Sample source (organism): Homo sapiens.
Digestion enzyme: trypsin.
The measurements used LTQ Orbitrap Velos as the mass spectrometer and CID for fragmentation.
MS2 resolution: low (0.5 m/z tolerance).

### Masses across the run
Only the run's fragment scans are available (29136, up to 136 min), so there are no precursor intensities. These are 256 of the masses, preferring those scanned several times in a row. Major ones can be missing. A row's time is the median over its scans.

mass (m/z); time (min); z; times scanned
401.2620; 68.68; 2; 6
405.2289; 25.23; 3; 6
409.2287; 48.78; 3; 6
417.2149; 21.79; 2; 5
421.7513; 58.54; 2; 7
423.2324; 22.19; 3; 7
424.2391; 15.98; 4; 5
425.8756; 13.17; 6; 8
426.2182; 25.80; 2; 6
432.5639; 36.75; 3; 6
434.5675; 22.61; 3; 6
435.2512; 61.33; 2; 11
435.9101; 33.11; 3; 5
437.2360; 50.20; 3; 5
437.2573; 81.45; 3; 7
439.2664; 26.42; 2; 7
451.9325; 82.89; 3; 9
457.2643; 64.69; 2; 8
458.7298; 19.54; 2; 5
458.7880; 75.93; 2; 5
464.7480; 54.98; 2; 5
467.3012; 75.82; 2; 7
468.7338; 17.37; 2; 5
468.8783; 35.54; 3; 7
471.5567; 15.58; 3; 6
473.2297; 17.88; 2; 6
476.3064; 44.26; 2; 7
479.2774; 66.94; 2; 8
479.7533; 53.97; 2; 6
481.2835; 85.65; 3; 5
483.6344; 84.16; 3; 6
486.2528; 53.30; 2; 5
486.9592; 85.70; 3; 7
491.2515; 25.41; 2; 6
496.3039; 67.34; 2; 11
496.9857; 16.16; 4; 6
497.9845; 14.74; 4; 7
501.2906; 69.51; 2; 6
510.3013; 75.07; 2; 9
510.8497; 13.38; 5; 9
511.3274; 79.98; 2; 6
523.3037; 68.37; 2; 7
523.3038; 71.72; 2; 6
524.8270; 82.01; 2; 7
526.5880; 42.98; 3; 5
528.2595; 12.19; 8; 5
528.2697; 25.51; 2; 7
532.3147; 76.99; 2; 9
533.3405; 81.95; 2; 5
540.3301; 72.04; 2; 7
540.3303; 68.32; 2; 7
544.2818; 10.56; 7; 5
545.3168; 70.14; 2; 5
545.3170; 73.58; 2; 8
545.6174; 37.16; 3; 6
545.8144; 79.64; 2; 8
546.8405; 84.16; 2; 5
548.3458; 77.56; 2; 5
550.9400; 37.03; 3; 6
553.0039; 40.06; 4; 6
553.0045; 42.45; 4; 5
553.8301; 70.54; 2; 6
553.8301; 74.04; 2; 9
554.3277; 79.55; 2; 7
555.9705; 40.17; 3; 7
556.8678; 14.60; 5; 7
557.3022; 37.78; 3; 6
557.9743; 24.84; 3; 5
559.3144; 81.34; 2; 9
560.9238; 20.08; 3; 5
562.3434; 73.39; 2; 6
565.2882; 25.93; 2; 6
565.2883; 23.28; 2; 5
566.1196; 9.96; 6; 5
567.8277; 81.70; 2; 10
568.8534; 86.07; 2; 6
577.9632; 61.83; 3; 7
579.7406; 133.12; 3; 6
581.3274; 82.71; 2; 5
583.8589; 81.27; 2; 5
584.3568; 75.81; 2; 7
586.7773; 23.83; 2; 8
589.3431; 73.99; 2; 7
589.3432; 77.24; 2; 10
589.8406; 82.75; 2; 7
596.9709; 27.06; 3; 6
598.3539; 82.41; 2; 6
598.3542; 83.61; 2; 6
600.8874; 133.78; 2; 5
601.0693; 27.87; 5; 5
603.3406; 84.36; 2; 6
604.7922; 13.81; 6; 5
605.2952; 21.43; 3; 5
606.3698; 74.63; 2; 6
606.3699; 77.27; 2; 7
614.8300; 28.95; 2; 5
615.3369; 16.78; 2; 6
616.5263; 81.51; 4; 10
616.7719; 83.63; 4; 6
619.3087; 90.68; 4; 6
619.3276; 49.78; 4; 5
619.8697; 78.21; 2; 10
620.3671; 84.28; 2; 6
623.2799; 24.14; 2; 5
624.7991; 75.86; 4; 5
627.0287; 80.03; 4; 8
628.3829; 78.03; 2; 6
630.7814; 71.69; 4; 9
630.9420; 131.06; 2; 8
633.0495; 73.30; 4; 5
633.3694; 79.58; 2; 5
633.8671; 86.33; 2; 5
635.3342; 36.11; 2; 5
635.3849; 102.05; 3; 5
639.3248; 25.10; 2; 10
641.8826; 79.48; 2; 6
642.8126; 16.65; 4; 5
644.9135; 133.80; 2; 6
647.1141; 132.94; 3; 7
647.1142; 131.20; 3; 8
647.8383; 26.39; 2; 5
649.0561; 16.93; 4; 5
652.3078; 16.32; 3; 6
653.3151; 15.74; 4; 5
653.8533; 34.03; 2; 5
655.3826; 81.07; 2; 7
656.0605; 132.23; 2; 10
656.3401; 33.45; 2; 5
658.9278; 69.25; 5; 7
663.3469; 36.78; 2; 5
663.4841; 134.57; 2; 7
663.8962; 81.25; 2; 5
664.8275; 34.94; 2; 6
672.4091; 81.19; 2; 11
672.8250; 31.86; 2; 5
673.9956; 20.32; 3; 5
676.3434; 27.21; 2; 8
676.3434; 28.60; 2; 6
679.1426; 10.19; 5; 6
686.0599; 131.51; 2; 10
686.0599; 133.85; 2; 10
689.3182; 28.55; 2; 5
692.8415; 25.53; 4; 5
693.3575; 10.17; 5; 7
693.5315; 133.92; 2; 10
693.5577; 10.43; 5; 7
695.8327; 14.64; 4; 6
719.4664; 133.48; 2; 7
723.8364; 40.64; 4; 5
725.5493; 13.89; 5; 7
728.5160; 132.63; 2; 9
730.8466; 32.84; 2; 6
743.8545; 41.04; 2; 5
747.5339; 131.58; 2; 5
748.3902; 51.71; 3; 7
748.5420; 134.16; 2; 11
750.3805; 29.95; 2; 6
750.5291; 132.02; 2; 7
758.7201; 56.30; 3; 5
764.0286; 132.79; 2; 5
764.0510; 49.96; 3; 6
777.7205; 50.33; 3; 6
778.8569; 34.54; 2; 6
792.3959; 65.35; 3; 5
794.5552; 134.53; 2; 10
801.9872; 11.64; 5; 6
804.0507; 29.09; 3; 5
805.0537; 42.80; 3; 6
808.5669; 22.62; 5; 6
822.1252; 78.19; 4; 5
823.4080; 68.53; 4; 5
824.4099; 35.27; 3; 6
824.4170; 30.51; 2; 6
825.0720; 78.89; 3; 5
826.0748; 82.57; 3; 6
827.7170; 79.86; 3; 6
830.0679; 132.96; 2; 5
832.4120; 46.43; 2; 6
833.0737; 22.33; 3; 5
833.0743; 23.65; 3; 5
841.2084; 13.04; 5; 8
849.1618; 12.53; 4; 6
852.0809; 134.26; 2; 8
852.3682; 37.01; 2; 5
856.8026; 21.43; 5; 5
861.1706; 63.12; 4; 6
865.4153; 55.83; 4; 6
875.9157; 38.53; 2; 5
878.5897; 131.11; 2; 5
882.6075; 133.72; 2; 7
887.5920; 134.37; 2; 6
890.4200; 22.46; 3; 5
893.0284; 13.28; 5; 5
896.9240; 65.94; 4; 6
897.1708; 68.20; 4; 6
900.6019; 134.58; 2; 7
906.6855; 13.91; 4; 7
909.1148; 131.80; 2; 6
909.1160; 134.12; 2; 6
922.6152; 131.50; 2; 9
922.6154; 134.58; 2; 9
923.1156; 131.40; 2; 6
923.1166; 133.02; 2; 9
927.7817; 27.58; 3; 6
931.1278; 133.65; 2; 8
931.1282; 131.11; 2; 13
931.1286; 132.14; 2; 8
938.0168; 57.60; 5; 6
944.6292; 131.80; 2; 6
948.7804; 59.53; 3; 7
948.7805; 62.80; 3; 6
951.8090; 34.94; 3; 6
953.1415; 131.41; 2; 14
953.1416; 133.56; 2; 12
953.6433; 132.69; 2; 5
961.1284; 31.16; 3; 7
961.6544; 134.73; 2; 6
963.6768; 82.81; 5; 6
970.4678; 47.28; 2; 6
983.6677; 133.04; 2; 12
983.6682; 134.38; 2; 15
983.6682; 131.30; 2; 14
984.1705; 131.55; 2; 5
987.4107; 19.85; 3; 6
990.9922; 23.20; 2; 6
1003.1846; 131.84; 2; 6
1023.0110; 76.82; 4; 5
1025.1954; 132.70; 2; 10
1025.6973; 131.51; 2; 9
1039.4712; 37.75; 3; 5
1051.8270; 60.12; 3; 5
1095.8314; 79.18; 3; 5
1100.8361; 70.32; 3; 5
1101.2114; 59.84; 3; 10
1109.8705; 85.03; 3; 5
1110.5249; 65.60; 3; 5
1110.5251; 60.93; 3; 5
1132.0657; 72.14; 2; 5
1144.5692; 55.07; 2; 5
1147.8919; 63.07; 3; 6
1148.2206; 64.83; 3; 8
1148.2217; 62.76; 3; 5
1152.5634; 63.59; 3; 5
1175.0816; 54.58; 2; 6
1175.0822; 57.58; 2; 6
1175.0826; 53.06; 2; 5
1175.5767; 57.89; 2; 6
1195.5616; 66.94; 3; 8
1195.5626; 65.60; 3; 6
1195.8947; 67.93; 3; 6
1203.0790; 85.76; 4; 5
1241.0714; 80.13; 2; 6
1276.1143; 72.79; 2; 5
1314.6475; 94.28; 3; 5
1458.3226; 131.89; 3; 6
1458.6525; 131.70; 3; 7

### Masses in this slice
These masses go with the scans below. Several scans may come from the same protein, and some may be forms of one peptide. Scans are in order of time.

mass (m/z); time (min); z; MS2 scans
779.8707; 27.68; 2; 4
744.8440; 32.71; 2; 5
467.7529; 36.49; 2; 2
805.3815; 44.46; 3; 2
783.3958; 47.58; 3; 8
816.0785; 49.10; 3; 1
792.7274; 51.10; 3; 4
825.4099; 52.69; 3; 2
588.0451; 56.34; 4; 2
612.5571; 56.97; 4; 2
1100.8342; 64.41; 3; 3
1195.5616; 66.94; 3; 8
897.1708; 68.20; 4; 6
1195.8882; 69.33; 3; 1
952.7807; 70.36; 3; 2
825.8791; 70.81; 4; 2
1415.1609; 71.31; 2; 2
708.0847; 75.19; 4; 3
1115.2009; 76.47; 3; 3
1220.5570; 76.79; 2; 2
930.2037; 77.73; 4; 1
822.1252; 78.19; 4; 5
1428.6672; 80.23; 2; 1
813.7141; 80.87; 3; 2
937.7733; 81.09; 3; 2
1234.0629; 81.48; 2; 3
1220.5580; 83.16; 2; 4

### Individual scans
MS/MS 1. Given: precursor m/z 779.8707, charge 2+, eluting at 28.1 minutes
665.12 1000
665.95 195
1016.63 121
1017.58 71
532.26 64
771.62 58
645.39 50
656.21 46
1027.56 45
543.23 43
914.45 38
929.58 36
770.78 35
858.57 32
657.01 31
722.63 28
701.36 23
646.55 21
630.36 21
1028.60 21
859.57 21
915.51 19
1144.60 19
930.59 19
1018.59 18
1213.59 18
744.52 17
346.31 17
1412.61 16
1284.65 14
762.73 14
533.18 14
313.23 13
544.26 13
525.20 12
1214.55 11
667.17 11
Peak assignments: 346.31: y3, 532.26: y5, 645.39: y6, 858.57: y8, 929.58: y9, 1016.63: y10, 665.12: y13^2, 722.63: y14^2, 543.23: b5, 630.36: b6, 701.36: b7, 914.45: b9, 1027.56: b10, 1284.65: b13, 533.18: y5 M+1, 544.26: b5 M+1, 646.55: y6 M+1, 859.57: y8 M+1, 915.51: b9 M+1, 930.59: y9 M+1, 1017.58: y10 M+1, 1028.60: b10 M+1
Call: DDPSQSANVLGEAQK, 99%

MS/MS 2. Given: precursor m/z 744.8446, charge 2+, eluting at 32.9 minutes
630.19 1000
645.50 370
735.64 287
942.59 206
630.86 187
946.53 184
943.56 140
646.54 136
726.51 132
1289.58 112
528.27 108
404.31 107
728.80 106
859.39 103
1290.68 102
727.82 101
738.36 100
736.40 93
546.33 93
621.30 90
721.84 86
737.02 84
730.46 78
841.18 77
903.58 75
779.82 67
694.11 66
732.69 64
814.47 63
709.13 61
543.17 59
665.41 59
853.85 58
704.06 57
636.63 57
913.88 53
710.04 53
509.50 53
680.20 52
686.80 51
Peak assignments: 404.31: y4, 730.46: y7, 946.53: y9, 543.17: b5, 814.47: y8-NH3, 630.19: y12^2 or a6, 735.64: prec-H2O^2
Call: DDPSQS(fo)TNVLGEAK, 35%; or DDPSQST(fo)NVLGEAK, 5%
The peaks do not settle the modification site.

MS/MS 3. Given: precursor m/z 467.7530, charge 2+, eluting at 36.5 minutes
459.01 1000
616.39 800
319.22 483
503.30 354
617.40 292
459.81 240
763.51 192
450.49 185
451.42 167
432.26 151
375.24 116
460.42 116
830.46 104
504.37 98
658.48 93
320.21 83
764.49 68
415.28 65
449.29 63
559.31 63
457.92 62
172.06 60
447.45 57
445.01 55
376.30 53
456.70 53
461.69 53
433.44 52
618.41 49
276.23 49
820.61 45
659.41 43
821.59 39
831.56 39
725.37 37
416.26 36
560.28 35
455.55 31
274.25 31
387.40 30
Peak assignments: 375.24: y3, 503.30: y4, 616.39: y5, 763.51: y6, 820.61: y7, 172.06: b2, 319.22: b3, 432.26: b4, 560.28: b5, 415.28: b4-NH3, 459.01: prec-H2O^2, 433.44: b4 M+1, 504.37: y4 M+1, 617.40: y5 M+1, 764.49: y6 M+1
Call: NGFIQS(fo)LK, 90%

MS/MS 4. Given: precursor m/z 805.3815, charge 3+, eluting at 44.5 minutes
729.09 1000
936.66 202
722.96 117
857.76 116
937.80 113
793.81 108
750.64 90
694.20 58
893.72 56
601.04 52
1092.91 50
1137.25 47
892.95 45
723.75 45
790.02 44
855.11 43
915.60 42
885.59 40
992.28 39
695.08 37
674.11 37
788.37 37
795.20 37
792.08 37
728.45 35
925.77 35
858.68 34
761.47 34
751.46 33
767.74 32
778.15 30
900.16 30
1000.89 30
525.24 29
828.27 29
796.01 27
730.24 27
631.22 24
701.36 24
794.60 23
Peak assignments: 601.04: y11^2, 750.64: y14^2, 857.76: y16^2, 892.95: y17^2, 936.66: y18^2, 729.09: y21^3, 701.36: b7, 885.59: b17^2, 722.96: y21-H2O^3, 525.24: b5-H2O
Call: DDPSQSAN(deam)VLGEAQ(deam)KLNDSQAPK, 25%; or DDPSQSAN(deam)VLGEAQKLN(deam)DSQAPK, 20%; or DDPSQSANVLGEAQKLN(deam)DSQ(deam)APK, 15%; or DDPSQSANVLGEAQ(deam)KLN(deam)DSQAPK, 15%
The peaks do not settle the modification site.

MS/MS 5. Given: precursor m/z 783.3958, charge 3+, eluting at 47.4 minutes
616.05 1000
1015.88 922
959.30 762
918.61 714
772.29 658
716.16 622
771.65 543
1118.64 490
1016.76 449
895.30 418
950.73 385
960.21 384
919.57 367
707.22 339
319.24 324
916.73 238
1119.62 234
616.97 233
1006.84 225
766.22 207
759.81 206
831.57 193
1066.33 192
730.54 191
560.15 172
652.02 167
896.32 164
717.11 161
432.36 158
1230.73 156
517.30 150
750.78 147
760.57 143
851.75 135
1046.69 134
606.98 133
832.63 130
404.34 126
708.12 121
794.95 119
Peak assignments: 404.34: y4, 517.30: y5, 730.54: y7, 831.57: y8, 918.61: y9, 1046.69: y10, 1230.73: y12, 616.05: y12^2, 794.95: y15^2, 851.75: y16^2, 895.30: y17^2, 959.30: y18^2, 1015.88: y19^2, 319.24: b3, 432.36: b4, 1118.64: b10, 560.15: b10^2, 652.02: b12^2, 716.16: b13^2, 759.81: b14^2, 916.73: b17^2, 1066.33: b20^2, 606.98: y12-H2O^2, 1006.84: y19-H2O^2, 832.63: y8 M+1, 919.57: y9 M+1, 1119.62: b10 M+1
Call: NGFIQSLKDDPSQSTNVLGEAK, 99%

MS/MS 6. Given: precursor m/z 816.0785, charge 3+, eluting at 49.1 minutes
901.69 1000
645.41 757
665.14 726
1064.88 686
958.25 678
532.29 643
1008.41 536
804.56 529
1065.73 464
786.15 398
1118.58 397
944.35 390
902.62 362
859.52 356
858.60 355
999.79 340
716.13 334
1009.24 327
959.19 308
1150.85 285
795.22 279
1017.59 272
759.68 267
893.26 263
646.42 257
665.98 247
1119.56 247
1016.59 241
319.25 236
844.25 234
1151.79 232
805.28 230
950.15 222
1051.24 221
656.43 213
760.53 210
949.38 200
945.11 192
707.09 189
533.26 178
Relative to scan 1, this peptide measures about 887.49 Da heavier. Shared peaks include that scan's y5, y6, y8, y10 and y13^2.
Peak assignments: 532.29: y5, 645.41: y6, 858.60: y8, 1016.59: y10, 665.14: y13^2, 844.25: y16^2, 944.35: y18^2, 1008.41: y19^2, 1064.88: y20^2, 319.25: b3, 1118.58: b10, 716.13: b13^2, 759.68: b14^2, 795.22: b15^2, 901.69: b17^2, 958.25: b18^2, 1051.24: b20^2, 1150.85: b22^2, 707.09: b13-H2O^2, 786.15: b15-H2O^2, 533.26: y5 M+1, 646.42: y6 M+1, 1119.56: b10 M+1
Call: NGFIQSLKDDPSQSANVLGEAQK, 99%

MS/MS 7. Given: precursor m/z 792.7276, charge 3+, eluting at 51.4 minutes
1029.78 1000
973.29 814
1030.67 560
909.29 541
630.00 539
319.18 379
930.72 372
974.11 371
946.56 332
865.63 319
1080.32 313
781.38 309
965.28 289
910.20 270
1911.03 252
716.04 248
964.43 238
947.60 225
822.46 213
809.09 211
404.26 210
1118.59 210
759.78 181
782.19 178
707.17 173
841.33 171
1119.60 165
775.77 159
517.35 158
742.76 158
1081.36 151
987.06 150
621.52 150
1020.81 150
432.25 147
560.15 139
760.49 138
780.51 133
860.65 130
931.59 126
Compared with scan 5, this peptide measures about 28.00 Da heavier. The peaks in common include scan 5's b3, b4, b10, b13^2, b14^2, y4 and y5. Moved by the same mass, divided by the ion's charge: scan 5's b17^2 to 930.72, b20^2 to 1080.32, y9 to 946.56, y12^2 to 630.00, y15^2 to 809.09.
Peak assignments: 404.26: y4, 517.35: y5, 946.56: y9, 630.00: y12^2, 809.09: y15^2, 865.63: y16^2, 909.29: y17^2, 973.29: y18^2, 1029.78: y19^2, 319.18: b3, 432.25: b4, 760.49: b7, 1118.59: b10, 716.04: b13^2, 759.78: b14^2, 930.72: b17^2, 987.06: b18^2, 1080.32: b20^2, 841.33: y8-H2O, 1020.81: y19-H2O^2, 707.17: b13-H2O^2, 860.65: a8, 560.15: b5 or b10^2, 964.43: y18-H2O^2 or y18-NH3^2, 947.60: y9 M+1, 1119.60: b10 M+1
Call: NGFIQSLKDDPSQST(fo)NVLGEAK, 55%; or NGFIQSLKDDPSQS(fo)TNVLGEAK, 30%
The peaks do not settle the modification site.

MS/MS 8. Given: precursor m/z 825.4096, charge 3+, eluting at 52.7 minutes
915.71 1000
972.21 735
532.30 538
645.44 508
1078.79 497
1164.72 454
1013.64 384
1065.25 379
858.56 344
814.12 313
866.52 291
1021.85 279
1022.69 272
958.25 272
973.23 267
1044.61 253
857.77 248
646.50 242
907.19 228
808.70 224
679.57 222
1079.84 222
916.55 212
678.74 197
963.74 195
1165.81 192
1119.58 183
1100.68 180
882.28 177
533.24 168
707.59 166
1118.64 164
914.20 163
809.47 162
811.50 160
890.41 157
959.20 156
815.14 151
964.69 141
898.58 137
Relative to scan 6, this peptide measures about 27.99 Da heavier. Recurring here: scan 6's b10, y5, y6 and y8. Moved by the same mass, divided by the ion's charge: that scan's b17^2 to 915.71, b18^2 to 972.21, b20^2 to 1065.25, b22^2 to 1164.72, y10 to 1044.61.
Peak assignments: 532.30: y5, 645.44: y6, 858.56: y8, 1044.61: y10, 958.25: y18^2, 1078.79: y20^2, 1118.64: b10, 915.71: b17^2, 972.21: b18^2, 1065.25: b20^2, 1164.72: b22^2, 1100.68: b21^2 or b10-H2O, 533.24: y5 M+1, 646.50: y6 M+1
Call: NGFIQSLKDDPSQS(fo)ANVLGEAQK, 75%; or NGFIQSLKDDPS(fo)QSANVLGEAQK, 10%
The peaks do not settle the modification site.

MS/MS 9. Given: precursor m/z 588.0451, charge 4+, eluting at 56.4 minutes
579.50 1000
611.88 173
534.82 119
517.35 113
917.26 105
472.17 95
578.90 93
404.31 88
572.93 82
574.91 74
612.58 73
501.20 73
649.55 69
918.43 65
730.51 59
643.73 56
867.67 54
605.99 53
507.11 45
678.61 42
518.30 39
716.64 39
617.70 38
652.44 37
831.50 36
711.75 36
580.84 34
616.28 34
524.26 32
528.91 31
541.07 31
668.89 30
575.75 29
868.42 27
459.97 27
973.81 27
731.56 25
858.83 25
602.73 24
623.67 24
Compared with scan 5, this peptide measures about 0.99 Da heavier. Shared peaks include that scan's b12^2, y4, y5, y7 and y8.
Peak assignments: 404.31: y4, 517.35: y5, 730.51: y7, 831.50: y8, 652.44: b12^2, 917.26: b17^2, 518.30: y5 M+1, 731.56: y7 M+1
Call: N(deam)GFIQSLKDDPSQSTNVLGEAK, 65%; or NGFIQSLKDDPSQ(deam)STNVLGEAK, 10%; or NGFIQ(deam)SLKDDPSQSTNVLGEAK, 10%
The peaks do not settle the modification site.

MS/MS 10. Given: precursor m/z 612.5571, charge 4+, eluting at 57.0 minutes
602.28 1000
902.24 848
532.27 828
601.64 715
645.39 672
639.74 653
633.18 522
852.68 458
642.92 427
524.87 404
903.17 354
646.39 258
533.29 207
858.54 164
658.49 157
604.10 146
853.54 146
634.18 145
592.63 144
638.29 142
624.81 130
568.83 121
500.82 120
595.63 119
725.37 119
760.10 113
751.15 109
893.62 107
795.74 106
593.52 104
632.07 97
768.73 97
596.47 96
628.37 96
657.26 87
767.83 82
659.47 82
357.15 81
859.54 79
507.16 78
Peak assignments: 532.27: y5, 645.39: y6, 858.54: y8, 760.10: b14^2, 795.74: b15^2, 852.68: b16^2, 902.24: b17^2, 628.37: y6-NH3, 533.29: y5 M+1, 646.39: y6 M+1, 859.54: y8 M+1
Call: N(deam)GFIQSLKDDPSQSANVLGEAQK, 45%; or NGFIQSLKDDPSQ(deam)SANVLGEAQK, 5%; or NGFIQ(deam)SLKDDPSQSANVLGEAQK, 5%
The peaks do not settle the modification site.

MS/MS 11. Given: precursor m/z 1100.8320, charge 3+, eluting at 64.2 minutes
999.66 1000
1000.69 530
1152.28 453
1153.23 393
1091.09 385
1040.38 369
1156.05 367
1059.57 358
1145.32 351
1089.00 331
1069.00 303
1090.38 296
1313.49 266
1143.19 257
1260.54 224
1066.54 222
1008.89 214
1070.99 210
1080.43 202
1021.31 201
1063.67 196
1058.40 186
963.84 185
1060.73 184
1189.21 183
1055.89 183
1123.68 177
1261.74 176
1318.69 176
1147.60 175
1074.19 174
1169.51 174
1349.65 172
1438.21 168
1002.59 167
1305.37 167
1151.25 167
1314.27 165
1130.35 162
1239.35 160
Peak assignments: 1147.60: y9, 999.66: y16^2, 1151.25: b19^2, 963.84: b16^2 or y15^2, 1313.49: y21^2 or b22^2
Call: ADNNFNKEQQNAFYEILNM(ox)PNLN(deam)EEQR, 10%; or ADNNFNKEQQNAFYEILNM(ox)PN(deam)LNEEQR, 10%; or ADN(deam)NFNKEQQNAFYEILNM(ox)PNLNEEQR, 5%; or ADNN(deam)FNKEQQNAFYEILNM(ox)PNLNEEQR, 5%
The peaks do not settle the modification site.

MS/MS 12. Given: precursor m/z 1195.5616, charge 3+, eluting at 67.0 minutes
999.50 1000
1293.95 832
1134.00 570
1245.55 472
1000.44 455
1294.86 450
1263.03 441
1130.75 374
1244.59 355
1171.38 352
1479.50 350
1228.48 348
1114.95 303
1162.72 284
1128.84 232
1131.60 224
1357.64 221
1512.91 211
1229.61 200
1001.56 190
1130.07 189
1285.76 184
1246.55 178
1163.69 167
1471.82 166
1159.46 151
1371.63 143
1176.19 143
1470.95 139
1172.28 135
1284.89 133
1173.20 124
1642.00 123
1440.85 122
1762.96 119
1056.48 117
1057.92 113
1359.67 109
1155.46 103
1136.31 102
Peak assignments: 999.50: y8, 1244.59: y10, 1357.64: y11, 1762.96: y14, 1479.50: y24^2, 1134.00: y28^3, 1057.92: b18^2, 1114.95: b19^2, 1171.38: b20^2, 1228.48: b21^2, 1293.95: b22^2, 1512.91: b26^2, 1642.00: b28^2, 1371.63: b12-NH3, 1284.89: y21^2 or b22-H2O^2, 1000.44: y8 M+1
Call: ADAQQNKFNKDQQ(deam)SAFYEILNMPNLNEEQR, 20%; or ADAQQNKFN(deam)KDQQSAFYEILNMPNLNEEQR, 20%; or ADAQQNKFNKDQ(deam)QSAFYEILNMPNLNEEQR, 15%; or ADAQQN(deam)KFNKDQQSAFYEILNMPNLNEEQR, 10%
The peaks do not settle the modification site.

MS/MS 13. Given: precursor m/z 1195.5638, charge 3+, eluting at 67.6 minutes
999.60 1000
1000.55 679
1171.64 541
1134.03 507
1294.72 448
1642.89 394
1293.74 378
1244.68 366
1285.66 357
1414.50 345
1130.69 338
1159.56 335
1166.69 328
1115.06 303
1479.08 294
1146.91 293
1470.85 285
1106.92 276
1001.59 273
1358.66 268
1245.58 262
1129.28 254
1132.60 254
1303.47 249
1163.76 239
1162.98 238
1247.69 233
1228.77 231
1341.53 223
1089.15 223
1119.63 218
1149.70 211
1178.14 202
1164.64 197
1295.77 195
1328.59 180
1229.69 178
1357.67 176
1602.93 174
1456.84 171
Peak assignments: 999.60: y8, 1130.69: y9, 1244.68: y10, 1357.67: y11, 1470.85: y12, 1134.03: y28^3, 1293.74: b22^2, 1162.98: y19^2 or b20-NH3^2, 1000.55: y8 M+1, 1245.58: y10 M+1
Call: ADAQQNKFNKDQQ(deam)SAFYEILNMPNLNEEQR, 25%; or ADAQQNKFNKDQ(deam)QSAFYEILNMPNLNEEQR, 15%; or ADAQQNKFN(deam)KDQQSAFYEILNMPNLNEEQR, 10%; or ADAQQN(deam)KFNKDQQSAFYEILNMPNLNEEQR, 10%
The peaks do not settle the modification site.

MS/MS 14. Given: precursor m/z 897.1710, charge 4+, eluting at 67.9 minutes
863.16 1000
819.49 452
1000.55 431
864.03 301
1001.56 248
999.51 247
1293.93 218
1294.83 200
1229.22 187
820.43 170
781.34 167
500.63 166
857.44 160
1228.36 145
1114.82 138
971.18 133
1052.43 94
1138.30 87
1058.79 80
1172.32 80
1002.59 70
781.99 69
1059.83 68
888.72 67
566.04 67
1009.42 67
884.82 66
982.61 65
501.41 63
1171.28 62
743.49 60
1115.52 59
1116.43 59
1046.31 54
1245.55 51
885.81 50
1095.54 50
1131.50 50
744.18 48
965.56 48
Peak assignments: no assignments
Call: no confident match

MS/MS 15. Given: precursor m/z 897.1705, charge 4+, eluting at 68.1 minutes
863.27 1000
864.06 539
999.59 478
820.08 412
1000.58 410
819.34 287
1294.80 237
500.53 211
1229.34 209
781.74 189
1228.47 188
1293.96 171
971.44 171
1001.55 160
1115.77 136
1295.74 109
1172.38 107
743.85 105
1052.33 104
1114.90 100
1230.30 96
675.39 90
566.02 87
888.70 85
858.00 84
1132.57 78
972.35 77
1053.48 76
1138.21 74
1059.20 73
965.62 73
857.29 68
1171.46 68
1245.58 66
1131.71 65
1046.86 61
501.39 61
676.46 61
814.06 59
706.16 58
Peak assignments: no assignments
Call: unknown

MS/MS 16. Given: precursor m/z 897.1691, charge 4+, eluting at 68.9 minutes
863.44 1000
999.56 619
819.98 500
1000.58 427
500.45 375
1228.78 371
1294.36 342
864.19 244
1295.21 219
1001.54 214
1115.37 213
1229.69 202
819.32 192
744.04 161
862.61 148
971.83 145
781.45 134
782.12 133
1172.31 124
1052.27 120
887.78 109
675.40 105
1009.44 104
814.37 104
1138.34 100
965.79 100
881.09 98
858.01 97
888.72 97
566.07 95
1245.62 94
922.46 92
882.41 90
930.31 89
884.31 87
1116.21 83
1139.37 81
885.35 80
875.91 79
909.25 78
Peak assignments: 675.40: y5, 999.56: y8, 500.45: y8^2, 1245.62: y10, 882.41: y14^2, 1172.31: y29^3, 1228.78: b21^2, 1294.36: b22^2, 863.44: b22^3, 1009.44: b26^3, 1052.27: b27^3, 1000.58: y8 M+1
Call: ADAQQN(deam)KFNKDQQSAFYEILN(deam)MPNLNEEQR, 10%; or ADAQ(deam)QNKFNKDQQSAFYEILN(deam)MPNLNEEQR, 5%; or ADAQQ(deam)NKFNKDQQSAFYEILN(deam)MPNLNEEQR, 5%; or ADAQQNKFN(deam)KDQQSAFYEILN(deam)MPNLNEEQR, 5%
The peaks do not settle the modification site.

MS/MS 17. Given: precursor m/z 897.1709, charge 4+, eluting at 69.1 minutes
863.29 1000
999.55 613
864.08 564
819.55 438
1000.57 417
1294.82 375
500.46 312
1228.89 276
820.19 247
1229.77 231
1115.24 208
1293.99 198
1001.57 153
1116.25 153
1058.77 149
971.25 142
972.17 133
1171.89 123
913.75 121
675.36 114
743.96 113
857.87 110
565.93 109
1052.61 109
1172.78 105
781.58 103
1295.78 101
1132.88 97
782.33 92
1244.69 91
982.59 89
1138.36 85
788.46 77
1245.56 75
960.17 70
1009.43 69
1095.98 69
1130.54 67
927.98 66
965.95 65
Peak assignments: 675.36: y5, 788.46: y6, 999.55: y8, 500.46: y8^2, 565.93: y9^2, 1244.69: y10, 1058.77: b18^2, 1115.24: b19^2, 743.96: b19^3, 1171.89: b20^2, 781.58: b20^3, 1228.89: b21^2, 819.55: b21^3, 1293.99: b22^2, 863.29: b22^3, 971.25: b25^3, 1009.43: b26^3, 1000.57: y8 M+1
Call: ADAQQN(deam)KFN(deam)KDQQSAFYEILNMPNLNEEQR, 10%; or ADAQQN(deam)KFNKDQQ(deam)SAFYEILNMPNLNEEQR, 5%; or ADAQQN(deam)KFNKDQ(deam)QSAFYEILNMPNLNEEQR, 5%; or ADAQQNKFN(deam)KDQQ(deam)SAFYEILNMPNLNEEQR, 5%
The peaks do not settle the modification site.

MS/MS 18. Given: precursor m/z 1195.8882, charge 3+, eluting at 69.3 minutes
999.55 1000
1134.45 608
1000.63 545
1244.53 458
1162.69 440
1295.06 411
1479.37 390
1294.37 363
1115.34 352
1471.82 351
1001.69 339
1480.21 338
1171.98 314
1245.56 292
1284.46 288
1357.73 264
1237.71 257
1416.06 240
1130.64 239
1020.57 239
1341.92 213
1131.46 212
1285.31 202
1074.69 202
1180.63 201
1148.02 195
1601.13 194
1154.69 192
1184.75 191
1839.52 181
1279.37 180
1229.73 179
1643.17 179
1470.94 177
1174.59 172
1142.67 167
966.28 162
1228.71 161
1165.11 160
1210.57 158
Peak assignments: 999.55: y8, 1130.64: y9, 1244.53: y10, 1357.73: y11, 1470.94: y12, 1162.69: y19^2, 1284.46: y21^2, 1341.92: y22^2, 1479.37: y24^2, 1601.13: y26^2, 1115.34: b19^2, 1171.98: b20^2, 1228.71: b21^2, 1294.37: b22^2, 1000.63: y8 M+1, 1131.46: y9 M+1, 1245.56: y10 M+1
Call: ADAQQN(deam)KFN(deam)KDQQSAFYEILNMPNLNEEQR, 10%; or ADAQQNKFN(deam)KDQQ(deam)SAFYEILNMPNLNEEQR, 10%; or ADAQQN(deam)KFNKDQQ(deam)SAFYEILNMPNLNEEQR, 10%; or ADAQQNKFN(deam)KDQ(deam)QSAFYEILNMPNLNEEQR, 10%
The peaks do not settle the modification site.

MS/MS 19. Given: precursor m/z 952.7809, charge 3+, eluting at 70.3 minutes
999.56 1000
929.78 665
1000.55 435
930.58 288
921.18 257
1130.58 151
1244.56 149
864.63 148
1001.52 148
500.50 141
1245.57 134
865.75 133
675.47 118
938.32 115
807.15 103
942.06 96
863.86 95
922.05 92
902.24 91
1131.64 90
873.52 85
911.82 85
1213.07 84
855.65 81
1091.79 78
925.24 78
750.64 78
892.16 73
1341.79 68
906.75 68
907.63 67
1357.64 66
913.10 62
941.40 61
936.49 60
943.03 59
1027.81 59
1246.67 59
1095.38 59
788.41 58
Peak assignments: 675.47: y5, 788.41: y6, 902.24: y7, 999.56: y8, 500.50: y8^2, 1130.58: y9, 1244.56: y10, 1357.64: y11, 750.64: b12^2, 807.15: b13^2, 863.86: b14^2, 929.78: b15^2, 1091.79: b18^2, 1213.07: b20^2, 1341.79: b22^2, 1000.55: y8 M+1, 1131.64: y9 M+1, 1245.57: y10 M+1
Call: FNKDQQS(fo)AFYEILNMPNLNEEQR, 20%; or (fo)-FNKDQQSAFYEILNMPNLNEEQR, 15%
The peaks do not settle the modification site.

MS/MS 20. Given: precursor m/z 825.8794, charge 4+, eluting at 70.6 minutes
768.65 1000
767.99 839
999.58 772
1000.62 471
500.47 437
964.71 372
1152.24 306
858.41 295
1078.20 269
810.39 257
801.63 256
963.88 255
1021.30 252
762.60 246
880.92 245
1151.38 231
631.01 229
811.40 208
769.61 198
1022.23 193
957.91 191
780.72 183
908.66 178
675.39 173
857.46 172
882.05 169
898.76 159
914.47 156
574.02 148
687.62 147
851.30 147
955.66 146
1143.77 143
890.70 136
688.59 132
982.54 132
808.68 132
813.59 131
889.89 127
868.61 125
Peak assignments: 675.39: y5, 999.58: y8, 500.47: y8^2, 574.02: y9^2, 631.01: y10^2, 808.68: y13^2, 889.89: y14^2, 964.71: b16^2, 1021.30: b17^2, 1078.20: b18^2, 1151.38: b19^2, 982.54: y8-NH3, 1000.62: y8 M+1
Call: ADN(deam)NFNKEQQNAFYEILNM(ox)PNLNEEQR, 15%; or ADNN(deam)FNKEQQNAFYEILNM(ox)PNLNEEQR, 15%; or ADNNFN(deam)KEQQNAFYEILNM(ox)PNLNEEQR, 15%; or ADNNFNKEQQN(deam)AFYEILNM(ox)PNLNEEQR, 15%
The peaks do not settle the modification site.

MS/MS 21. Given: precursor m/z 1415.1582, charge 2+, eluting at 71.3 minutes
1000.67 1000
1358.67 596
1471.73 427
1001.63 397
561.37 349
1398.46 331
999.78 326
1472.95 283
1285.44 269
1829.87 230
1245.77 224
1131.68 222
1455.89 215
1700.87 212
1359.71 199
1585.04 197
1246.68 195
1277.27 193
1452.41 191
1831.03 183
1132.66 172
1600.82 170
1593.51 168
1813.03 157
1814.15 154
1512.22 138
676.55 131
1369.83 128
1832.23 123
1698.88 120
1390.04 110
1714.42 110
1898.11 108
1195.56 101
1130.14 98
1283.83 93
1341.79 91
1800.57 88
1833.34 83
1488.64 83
Peak assignments: 561.37: y4, 676.55: y5, 1000.67: y8, 1131.68: y9, 1245.77: y10, 1358.67: y11, 1600.82: y13, 1341.79: y22^2, 1698.88: b14, 1829.87: b15, 1471.73: y12 or b12, 1001.63: y8 M+1, 1132.66: y9 M+1, 1246.68: y10 M+1, 1359.71: y11 M+1, 1831.03: b15 M+1
Call: FNKDQQSAFYEILNMPNLN(deam)EEQR, 65%; or FNKDQQSAFYEILNMPNLNEEQ(deam)R, 15%; or FNKDQQSAFYEILNMPN(deam)LNEEQR, 10%
The peaks do not settle the modification site.

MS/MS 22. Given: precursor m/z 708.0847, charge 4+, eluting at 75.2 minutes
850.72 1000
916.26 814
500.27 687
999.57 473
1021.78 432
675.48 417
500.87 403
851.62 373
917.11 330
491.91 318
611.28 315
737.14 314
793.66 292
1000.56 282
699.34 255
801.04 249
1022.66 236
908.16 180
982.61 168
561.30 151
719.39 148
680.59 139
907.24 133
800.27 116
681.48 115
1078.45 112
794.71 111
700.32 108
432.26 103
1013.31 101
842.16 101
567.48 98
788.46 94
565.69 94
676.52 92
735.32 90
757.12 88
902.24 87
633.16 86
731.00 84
Peak assignments: 432.26: y3, 561.30: y4, 675.48: y5, 788.46: y6, 999.57: y8, 500.27: y8^2, 680.59: b11^2, 737.14: b12^2, 793.66: b13^2, 850.72: b14^2, 916.26: b15^2, 1021.78: b17^2, 1078.45: b18^2, 676.52: y5 M+1, 1000.56: y8 M+1
Call: FN(deam)KDQQSAFYEILNMPNLNEEQR, 35%; or FNKDQQ(deam)SAFYEILNMPNLNEEQR, 35%; or FNKDQ(deam)QSAFYEILNMPNLNEEQR, 20%
The peaks do not settle the modification site.

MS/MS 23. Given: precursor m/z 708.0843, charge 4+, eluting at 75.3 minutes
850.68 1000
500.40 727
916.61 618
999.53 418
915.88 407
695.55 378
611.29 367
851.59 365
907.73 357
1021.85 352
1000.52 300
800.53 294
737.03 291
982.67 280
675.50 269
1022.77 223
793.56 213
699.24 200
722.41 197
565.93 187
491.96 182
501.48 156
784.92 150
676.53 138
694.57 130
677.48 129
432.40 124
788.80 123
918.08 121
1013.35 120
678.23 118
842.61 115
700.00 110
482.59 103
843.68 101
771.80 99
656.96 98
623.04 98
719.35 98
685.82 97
Peak assignments: 432.40: y3, 675.50: y5, 999.53: y8, 500.40: y8^2, 565.93: y9^2, 623.04: y10^2, 800.53: y13^2, 737.03: b12^2, 793.56: b13^2, 850.68: b14^2, 915.88: b15^2, 1021.85: b17^2, 676.53: y5 M+1, 1000.52: y8 M+1
Call: FN(deam)KDQQSAFYEILNMPNLNEEQR, 30%; or FNKDQQ(deam)SAFYEILNMPNLNEEQR, 20%; or FNKDQ(deam)QSAFYEILNMPNLNEEQR, 20%
The peaks do not settle the modification site.

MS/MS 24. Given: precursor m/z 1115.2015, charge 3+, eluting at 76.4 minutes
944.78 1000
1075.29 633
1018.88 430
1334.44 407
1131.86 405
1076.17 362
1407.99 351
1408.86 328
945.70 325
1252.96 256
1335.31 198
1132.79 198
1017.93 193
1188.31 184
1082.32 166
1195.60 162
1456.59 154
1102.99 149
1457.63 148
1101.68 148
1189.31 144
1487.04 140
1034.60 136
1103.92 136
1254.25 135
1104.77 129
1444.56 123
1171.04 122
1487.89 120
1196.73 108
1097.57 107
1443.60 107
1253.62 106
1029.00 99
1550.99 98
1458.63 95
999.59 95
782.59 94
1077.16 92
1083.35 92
Peak assignments: 782.59: y13^2, 944.78: y16^2, 1017.93: y17^2, 1075.29: y18^2, 1131.86: y19^2, 1188.31: y20^2, 1252.96: y21^2, 1334.44: y22^2, 1407.99: y23^2, 1443.60: y24^2, 1487.04: y25^2, 1550.99: y26^2, 1082.32: b9, 1195.60: b10, 1456.59: b12, 1083.35: b9 M+1, 1196.73: b10 M+1, 1457.63: b12 M+1
Call: DQQSAFYEILNM(ox)PNLNEEQRN(deam)GFIQSLK, 60%; or DQQSAFYEILNM(ox)PNLN(deam)EEQRNGFIQSLK, 10%; or DQQSAFYEILNM(ox)PNLNEEQRNGFIQ(deam)SLK, 10%; or DQQSAFYEILNM(ox)PNLNEEQ(deam)RNGFIQSLK, 5%
The peaks do not settle the modification site.

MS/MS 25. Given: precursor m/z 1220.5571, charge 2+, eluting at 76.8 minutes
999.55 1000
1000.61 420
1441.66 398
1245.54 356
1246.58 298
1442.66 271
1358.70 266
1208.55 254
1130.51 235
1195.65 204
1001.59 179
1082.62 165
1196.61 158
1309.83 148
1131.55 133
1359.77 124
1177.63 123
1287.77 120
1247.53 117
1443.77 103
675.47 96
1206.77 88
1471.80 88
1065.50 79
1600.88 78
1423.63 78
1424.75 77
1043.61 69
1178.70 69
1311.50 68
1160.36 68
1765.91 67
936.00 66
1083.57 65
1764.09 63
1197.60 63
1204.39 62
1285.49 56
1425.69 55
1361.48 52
Peak assignments: 675.47: y5, 999.55: y8, 1130.51: y9, 1245.54: y10, 1358.70: y11, 1471.80: y12, 1600.88: y13, 1082.62: b9, 1195.65: b10, 1441.66: b12, 1765.91: b15, 1065.50: b9-NH3, 1177.63: b10-H2O, 1423.63: b12-H2O, 1000.61: y8 M+1, 1083.57: b9 M+1, 1131.55: y9 M+1, 1196.61: b10 M+1, 1246.58: y10 M+1, 1359.77: y11 M+1, 1442.66: b12 M+1
Call: DQQSAFYEILN(deam)MPNLNEEQR, 85%

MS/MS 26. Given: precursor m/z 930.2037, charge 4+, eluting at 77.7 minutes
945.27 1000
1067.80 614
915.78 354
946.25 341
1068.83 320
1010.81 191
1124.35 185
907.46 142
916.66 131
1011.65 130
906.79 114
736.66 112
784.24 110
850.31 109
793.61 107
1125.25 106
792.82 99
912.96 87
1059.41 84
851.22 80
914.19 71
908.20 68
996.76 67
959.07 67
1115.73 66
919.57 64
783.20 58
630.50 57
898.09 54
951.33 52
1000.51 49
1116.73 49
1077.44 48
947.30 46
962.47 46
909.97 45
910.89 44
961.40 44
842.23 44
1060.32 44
Peak assignments: 793.61: y7, 783.20: y13^2, 945.27: y16^2, 1010.81: y17^2, 1067.80: y18^2, 1124.35: y19^2, 919.57: b8, 850.31: b14^2, 915.78: b15^2, 906.79: b15-H2O^2, 736.66: y6 or b12^2
Call: FNKDQQSAFYEILNMPNLNEEQRN(deam)GFIQ(deam)SLK, 25%; or FNKDQQSAFYEILNMPNLN(deam)EEQRN(deam)GFIQSLK, 20%; or FNKDQQSAFYEILNMPNLNEEQ(deam)RN(deam)GFIQSLK, 15%; or FNKDQQSAFYEILNMPN(deam)LNEEQRN(deam)GFIQSLK, 5%
The peaks do not settle the modification site.

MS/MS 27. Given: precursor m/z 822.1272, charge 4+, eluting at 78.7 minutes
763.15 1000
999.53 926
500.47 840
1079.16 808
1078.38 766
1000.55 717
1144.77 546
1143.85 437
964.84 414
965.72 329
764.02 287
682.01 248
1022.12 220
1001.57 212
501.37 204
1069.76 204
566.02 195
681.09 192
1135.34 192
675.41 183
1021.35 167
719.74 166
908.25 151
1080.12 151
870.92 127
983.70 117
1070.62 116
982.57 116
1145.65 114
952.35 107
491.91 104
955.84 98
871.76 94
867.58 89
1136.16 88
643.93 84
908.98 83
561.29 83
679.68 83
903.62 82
Peak assignments: 561.29: y4, 675.41: y5, 999.53: y8, 500.47: y8^2, 566.02: y9^2, 908.25: b15^2, 964.84: b16^2, 1021.35: b17^2, 1078.38: b18^2, 1143.85: b19^2, 955.84: y15^2 or b16-H2O^2, 1000.55: y8 M+1
Call: ADN(deam)NFNKEQQN(deam)AFYEILNMPNLNEEQR, 5%; or ADNN(deam)FNKEQQN(deam)AFYEILNMPNLNEEQR, 5%; or ADNNFN(deam)KEQQN(deam)AFYEILNMPNLNEEQR, 5%; or ADN(deam)N(deam)FNKEQQNAFYEILNMPNLNEEQR, 5%
The peaks do not settle the modification site.

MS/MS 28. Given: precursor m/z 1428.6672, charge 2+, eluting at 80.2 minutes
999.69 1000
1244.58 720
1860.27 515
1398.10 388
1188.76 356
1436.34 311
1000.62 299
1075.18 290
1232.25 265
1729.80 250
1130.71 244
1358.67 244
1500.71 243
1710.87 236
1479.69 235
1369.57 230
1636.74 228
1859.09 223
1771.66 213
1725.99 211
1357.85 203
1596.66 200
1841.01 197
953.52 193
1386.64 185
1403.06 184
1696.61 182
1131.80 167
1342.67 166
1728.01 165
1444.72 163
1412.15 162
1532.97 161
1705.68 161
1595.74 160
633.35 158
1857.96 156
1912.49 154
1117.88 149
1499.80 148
Peak assignments: 999.69: y8, 1130.71: y9, 1244.58: y10, 1357.85: y11, 633.35: b5, 1386.64: b11, 1499.80: b12, 1857.96: b15, 1841.01: b15-NH3, 1000.62: y8 M+1, 1131.80: y9 M+1
Call: FNKDQQS(fo)AFYEILNMPNLNEEQR, 30%

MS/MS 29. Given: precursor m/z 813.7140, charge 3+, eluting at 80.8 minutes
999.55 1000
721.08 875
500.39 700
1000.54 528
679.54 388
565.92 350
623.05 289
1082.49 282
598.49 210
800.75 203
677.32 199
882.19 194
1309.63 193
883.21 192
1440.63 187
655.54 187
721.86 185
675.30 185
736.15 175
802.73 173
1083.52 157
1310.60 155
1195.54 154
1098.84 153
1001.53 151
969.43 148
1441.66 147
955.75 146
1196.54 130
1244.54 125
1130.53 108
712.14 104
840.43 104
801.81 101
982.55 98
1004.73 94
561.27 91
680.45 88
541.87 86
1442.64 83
Against scan 25, the neutral mass is about 0.98 Da lighter. Recurring here: that scan's b9, b10, y5, y8 and y9.
Peak assignments: 561.27: y4, 675.30: y5, 999.55: y8, 500.39: y8^2, 1130.53: y9, 565.92: y9^2, 1244.54: y10, 623.05: y10^2, 679.54: y11^2, 736.15: y12^2, 800.75: y13^2, 882.19: y14^2, 955.75: y15^2, 1098.84: y18^2, 677.32: b6, 840.43: b7, 969.43: b8, 1082.49: b9, 541.87: b9^2, 1195.54: b10, 598.49: b10^2, 1309.63: b11, 655.54: b11^2, 1440.63: b12, 721.08: b12^2, 1004.73: b17^2, 1000.54: y8 M+1, 1083.52: b9 M+1, 1196.54: b10 M+1, 1310.60: b11 M+1, 1441.66: b12 M+1
Call: DQQSAFYEILNMPNLNEEQR, 99%

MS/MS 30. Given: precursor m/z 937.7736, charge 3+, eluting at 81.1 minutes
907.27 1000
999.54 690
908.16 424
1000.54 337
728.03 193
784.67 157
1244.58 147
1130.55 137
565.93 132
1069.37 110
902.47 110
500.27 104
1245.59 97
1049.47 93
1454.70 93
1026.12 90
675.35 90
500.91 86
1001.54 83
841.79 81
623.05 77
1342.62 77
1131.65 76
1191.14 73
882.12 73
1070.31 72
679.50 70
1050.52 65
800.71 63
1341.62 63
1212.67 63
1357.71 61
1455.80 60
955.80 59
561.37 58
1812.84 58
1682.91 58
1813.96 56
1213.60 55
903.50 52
Peak assignments: 561.37: y4, 675.35: y5, 999.54: y8, 500.27: y8^2, 1130.55: y9, 565.93: y9^2, 1244.58: y10, 623.05: y10^2, 1357.71: y11, 679.50: y11^2, 800.71: y13^2, 882.12: y14^2, 1049.47: b9, 1212.67: b10, 1341.62: b11, 1454.70: b12, 728.03: b12^2, 784.67: b13^2, 841.79: b14^2, 1812.84: b15, 907.27: b15^2, 1069.37: b18^2, 902.47: y7 or b8, 1000.54: y8 M+1, 1050.52: b9 M+1, 1131.65: y9 M+1, 1213.60: b10 M+1, 1245.59: y10 M+1, 1455.80: b12 M+1, 1813.96: b15 M+1
Call: FN(-nh3)KDQQSAFYEILNMPNLNEEQR, 30%; or FNKDQ(-nh3)QSAFYEILNMPNLNEEQR, 20%; or FNKDQQ(-nh3)SAFYEILNMPNLNEEQR, 20%
The peaks do not settle the modification site.

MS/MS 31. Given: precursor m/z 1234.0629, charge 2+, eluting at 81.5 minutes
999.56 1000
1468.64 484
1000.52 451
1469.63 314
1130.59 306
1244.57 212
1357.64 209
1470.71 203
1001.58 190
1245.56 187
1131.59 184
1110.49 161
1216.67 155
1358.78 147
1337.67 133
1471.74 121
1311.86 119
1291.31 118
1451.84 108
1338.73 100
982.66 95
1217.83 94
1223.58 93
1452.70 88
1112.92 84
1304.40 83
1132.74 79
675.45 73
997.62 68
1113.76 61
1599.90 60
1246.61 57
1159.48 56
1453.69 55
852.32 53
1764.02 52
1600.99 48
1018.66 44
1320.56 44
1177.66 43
Peak assignments: 675.45: y5, 999.56: y8, 1130.59: y9, 1244.57: y10, 1357.64: y11, 1470.71: y12, 1599.90: y13, 1112.92: y18^2, 1110.49: b9, 1223.58: b10, 1337.67: b11, 1468.64: b12, 1320.56: b11-NH3, 1000.52: y8 M+1, 1131.59: y9 M+1, 1245.56: y10 M+1, 1338.73: b11 M+1, 1358.78: y11 M+1, 1469.63: b12 M+1, 1471.74: y12 M+1, 1600.99: y13 M+1
Call: DQQS(fo)AFYEILNMPNLNEEQR, 20%; or (fo)-DQQSAFYEILNMPNLNEEQR, 15%
The peaks do not settle the modification site.

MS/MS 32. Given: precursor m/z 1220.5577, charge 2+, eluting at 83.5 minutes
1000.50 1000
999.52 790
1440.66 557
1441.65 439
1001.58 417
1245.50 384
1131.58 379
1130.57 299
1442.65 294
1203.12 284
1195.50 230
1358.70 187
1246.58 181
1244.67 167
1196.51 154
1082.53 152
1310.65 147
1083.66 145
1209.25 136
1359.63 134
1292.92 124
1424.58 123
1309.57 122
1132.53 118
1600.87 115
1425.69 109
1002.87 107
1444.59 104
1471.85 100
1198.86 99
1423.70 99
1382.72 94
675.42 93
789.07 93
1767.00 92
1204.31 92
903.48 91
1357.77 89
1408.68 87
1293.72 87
Same precursor as scan 25, but 7 min later. The peaks in common include scan 25's b10, y5, y8, y9, y10, y11, y12 and y13.
Peak assignments: 675.42: y5, 999.52: y8, 1130.57: y9, 1245.50: y10, 1358.70: y11, 1471.85: y12, 1600.87: y13, 1082.53: b9, 1195.50: b10, 1310.65: b11, 1423.70: b12-H2O, 1424.58: b12-NH3, 1196.51: b10 M+1, 1246.58: y10 M+1, 1359.63: y11 M+1, 1425.69: b12-NH3 M+1
Call: DQQSAFYEILN(deam)MPNLNEEQR, 65%; or DQQSAFYEILNMPN(deam)LNEEQR, 15%; or DQQSAFYEILNMPNLN(deam)EEQR, 5%
The peaks do not settle the modification site.

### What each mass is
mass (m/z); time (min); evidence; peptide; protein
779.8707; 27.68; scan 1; DDPSQSANVLGEAQK; spa of Staphylococcus aureus, a contaminant
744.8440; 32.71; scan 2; DDPSQS(fo)TNVLGEAK (only a guess); spa of Staphylococcus aureus, a contaminant, if the peptide is right
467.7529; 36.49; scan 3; NGFIQS(fo)LK; spa of Staphylococcus aureus, a contaminant
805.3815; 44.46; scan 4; DDPSQSAN(deam)VLGEAQ(deam)KLNDSQAPK (only a guess); spa of Staphylococcus aureus, a contaminant, if the peptide is right
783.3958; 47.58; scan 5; NGFIQSLKDDPSQSTNVLGEAK; spa of Staphylococcus aureus, a contaminant
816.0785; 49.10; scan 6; NGFIQSLKDDPSQSANVLGEAQK; spa of Staphylococcus aureus, a contaminant
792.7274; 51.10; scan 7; NGFIQSLKDDPSQST(fo)NVLGEAK (site uncertain); spa of Staphylococcus aureus, a contaminant
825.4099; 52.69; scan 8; NGFIQSLKDDPSQS(fo)ANVLGEAQK (site uncertain); spa of Staphylococcus aureus, a contaminant
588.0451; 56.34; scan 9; N(deam)GFIQSLKDDPSQSTNVLGEAK (site uncertain); spa of Staphylococcus aureus, a contaminant
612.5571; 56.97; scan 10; N(deam)GFIQSLKDDPSQSANVLGEAQK (only a guess); spa of Staphylococcus aureus, a contaminant, if the peptide is right
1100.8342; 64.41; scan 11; ADNNFNKEQQNAFYEILNM(ox)PNLN(deam)EEQR (only a guess); spa of Staphylococcus aureus, a contaminant, if the peptide is right
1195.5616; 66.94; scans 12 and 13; ADAQQNKFNKDQQ(deam)SAFYEILNMPNLNEEQR (only a guess); spa of Staphylococcus aureus, a contaminant, if the peptide is right
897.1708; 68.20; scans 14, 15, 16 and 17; ADAQQN(deam)KFNKDQQSAFYEILN(deam)MPNLNEEQR (only a guess); spa of Staphylococcus aureus, a contaminant, if the peptide is right
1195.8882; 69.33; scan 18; ADAQQN(deam)KFN(deam)KDQQSAFYEILNMPNLNEEQR (only a guess); spa of Staphylococcus aureus, a contaminant, if the peptide is right
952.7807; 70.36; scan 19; FNKDQQS(fo)AFYEILNMPNLNEEQR (only a guess); spa of Staphylococcus aureus, a contaminant, if the peptide is right
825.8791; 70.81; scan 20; ADN(deam)NFNKEQQNAFYEILNM(ox)PNLNEEQR (only a guess); spa of Staphylococcus aureus, a contaminant, if the peptide is right
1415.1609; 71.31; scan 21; FNKDQQSAFYEILNMPNLN(deam)EEQR (site uncertain); spa of Staphylococcus aureus, a contaminant
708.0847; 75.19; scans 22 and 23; FN(deam)KDQQSAFYEILNMPNLNEEQR (site uncertain); spa of Staphylococcus aureus, a contaminant
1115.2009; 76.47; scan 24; DQQSAFYEILNM(ox)PNLNEEQRN(deam)GFIQSLK (site uncertain); spa of Staphylococcus aureus, a contaminant
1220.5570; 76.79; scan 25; DQQSAFYEILN(deam)MPNLNEEQR; spa of Staphylococcus aureus, a contaminant
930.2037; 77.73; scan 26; FNKDQQSAFYEILNMPNLNEEQRN(deam)GFIQ(deam)SLK (only a guess); spa of Staphylococcus aureus, a contaminant, if the peptide is right
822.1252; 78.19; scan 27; ADN(deam)NFNKEQQN(deam)AFYEILNMPNLNEEQR (only a guess); spa of Staphylococcus aureus, a contaminant, if the peptide is right
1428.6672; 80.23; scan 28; FNKDQQS(fo)AFYEILNMPNLNEEQR (only a guess); spa of Staphylococcus aureus, a contaminant, if the peptide is right
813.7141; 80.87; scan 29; DQQSAFYEILNMPNLNEEQR; spa of Staphylococcus aureus, a contaminant
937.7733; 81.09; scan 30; FN(-nh3)KDQQSAFYEILNMPNLNEEQR (only a guess); spa of Staphylococcus aureus, a contaminant, if the peptide is right
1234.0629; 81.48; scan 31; DQQS(fo)AFYEILNMPNLNEEQR (only a guess); spa of Staphylococcus aureus, a contaminant, if the peptide is right
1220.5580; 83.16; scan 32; DQQSAFYEILN(deam)MPNLNEEQR (site uncertain); spa of Staphylococcus aureus, a contaminant

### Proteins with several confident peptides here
- Scans 1, 3, 5, 6, 7, 8, 9, 21, 22, 24, 25, 29 and 32: 7 peptides of Immunoglobulin G-binding protein A (spa, P38507, Staphylococcus aureus), a common contaminant. These scans cover residues 62-84 and 100-144 of its 508 residues. Scans 2, 4, 10, 11, 12, 13, 16, 17, 18, 19, 20, 23, 26, 27, 28, 30 and 31 may belong here too.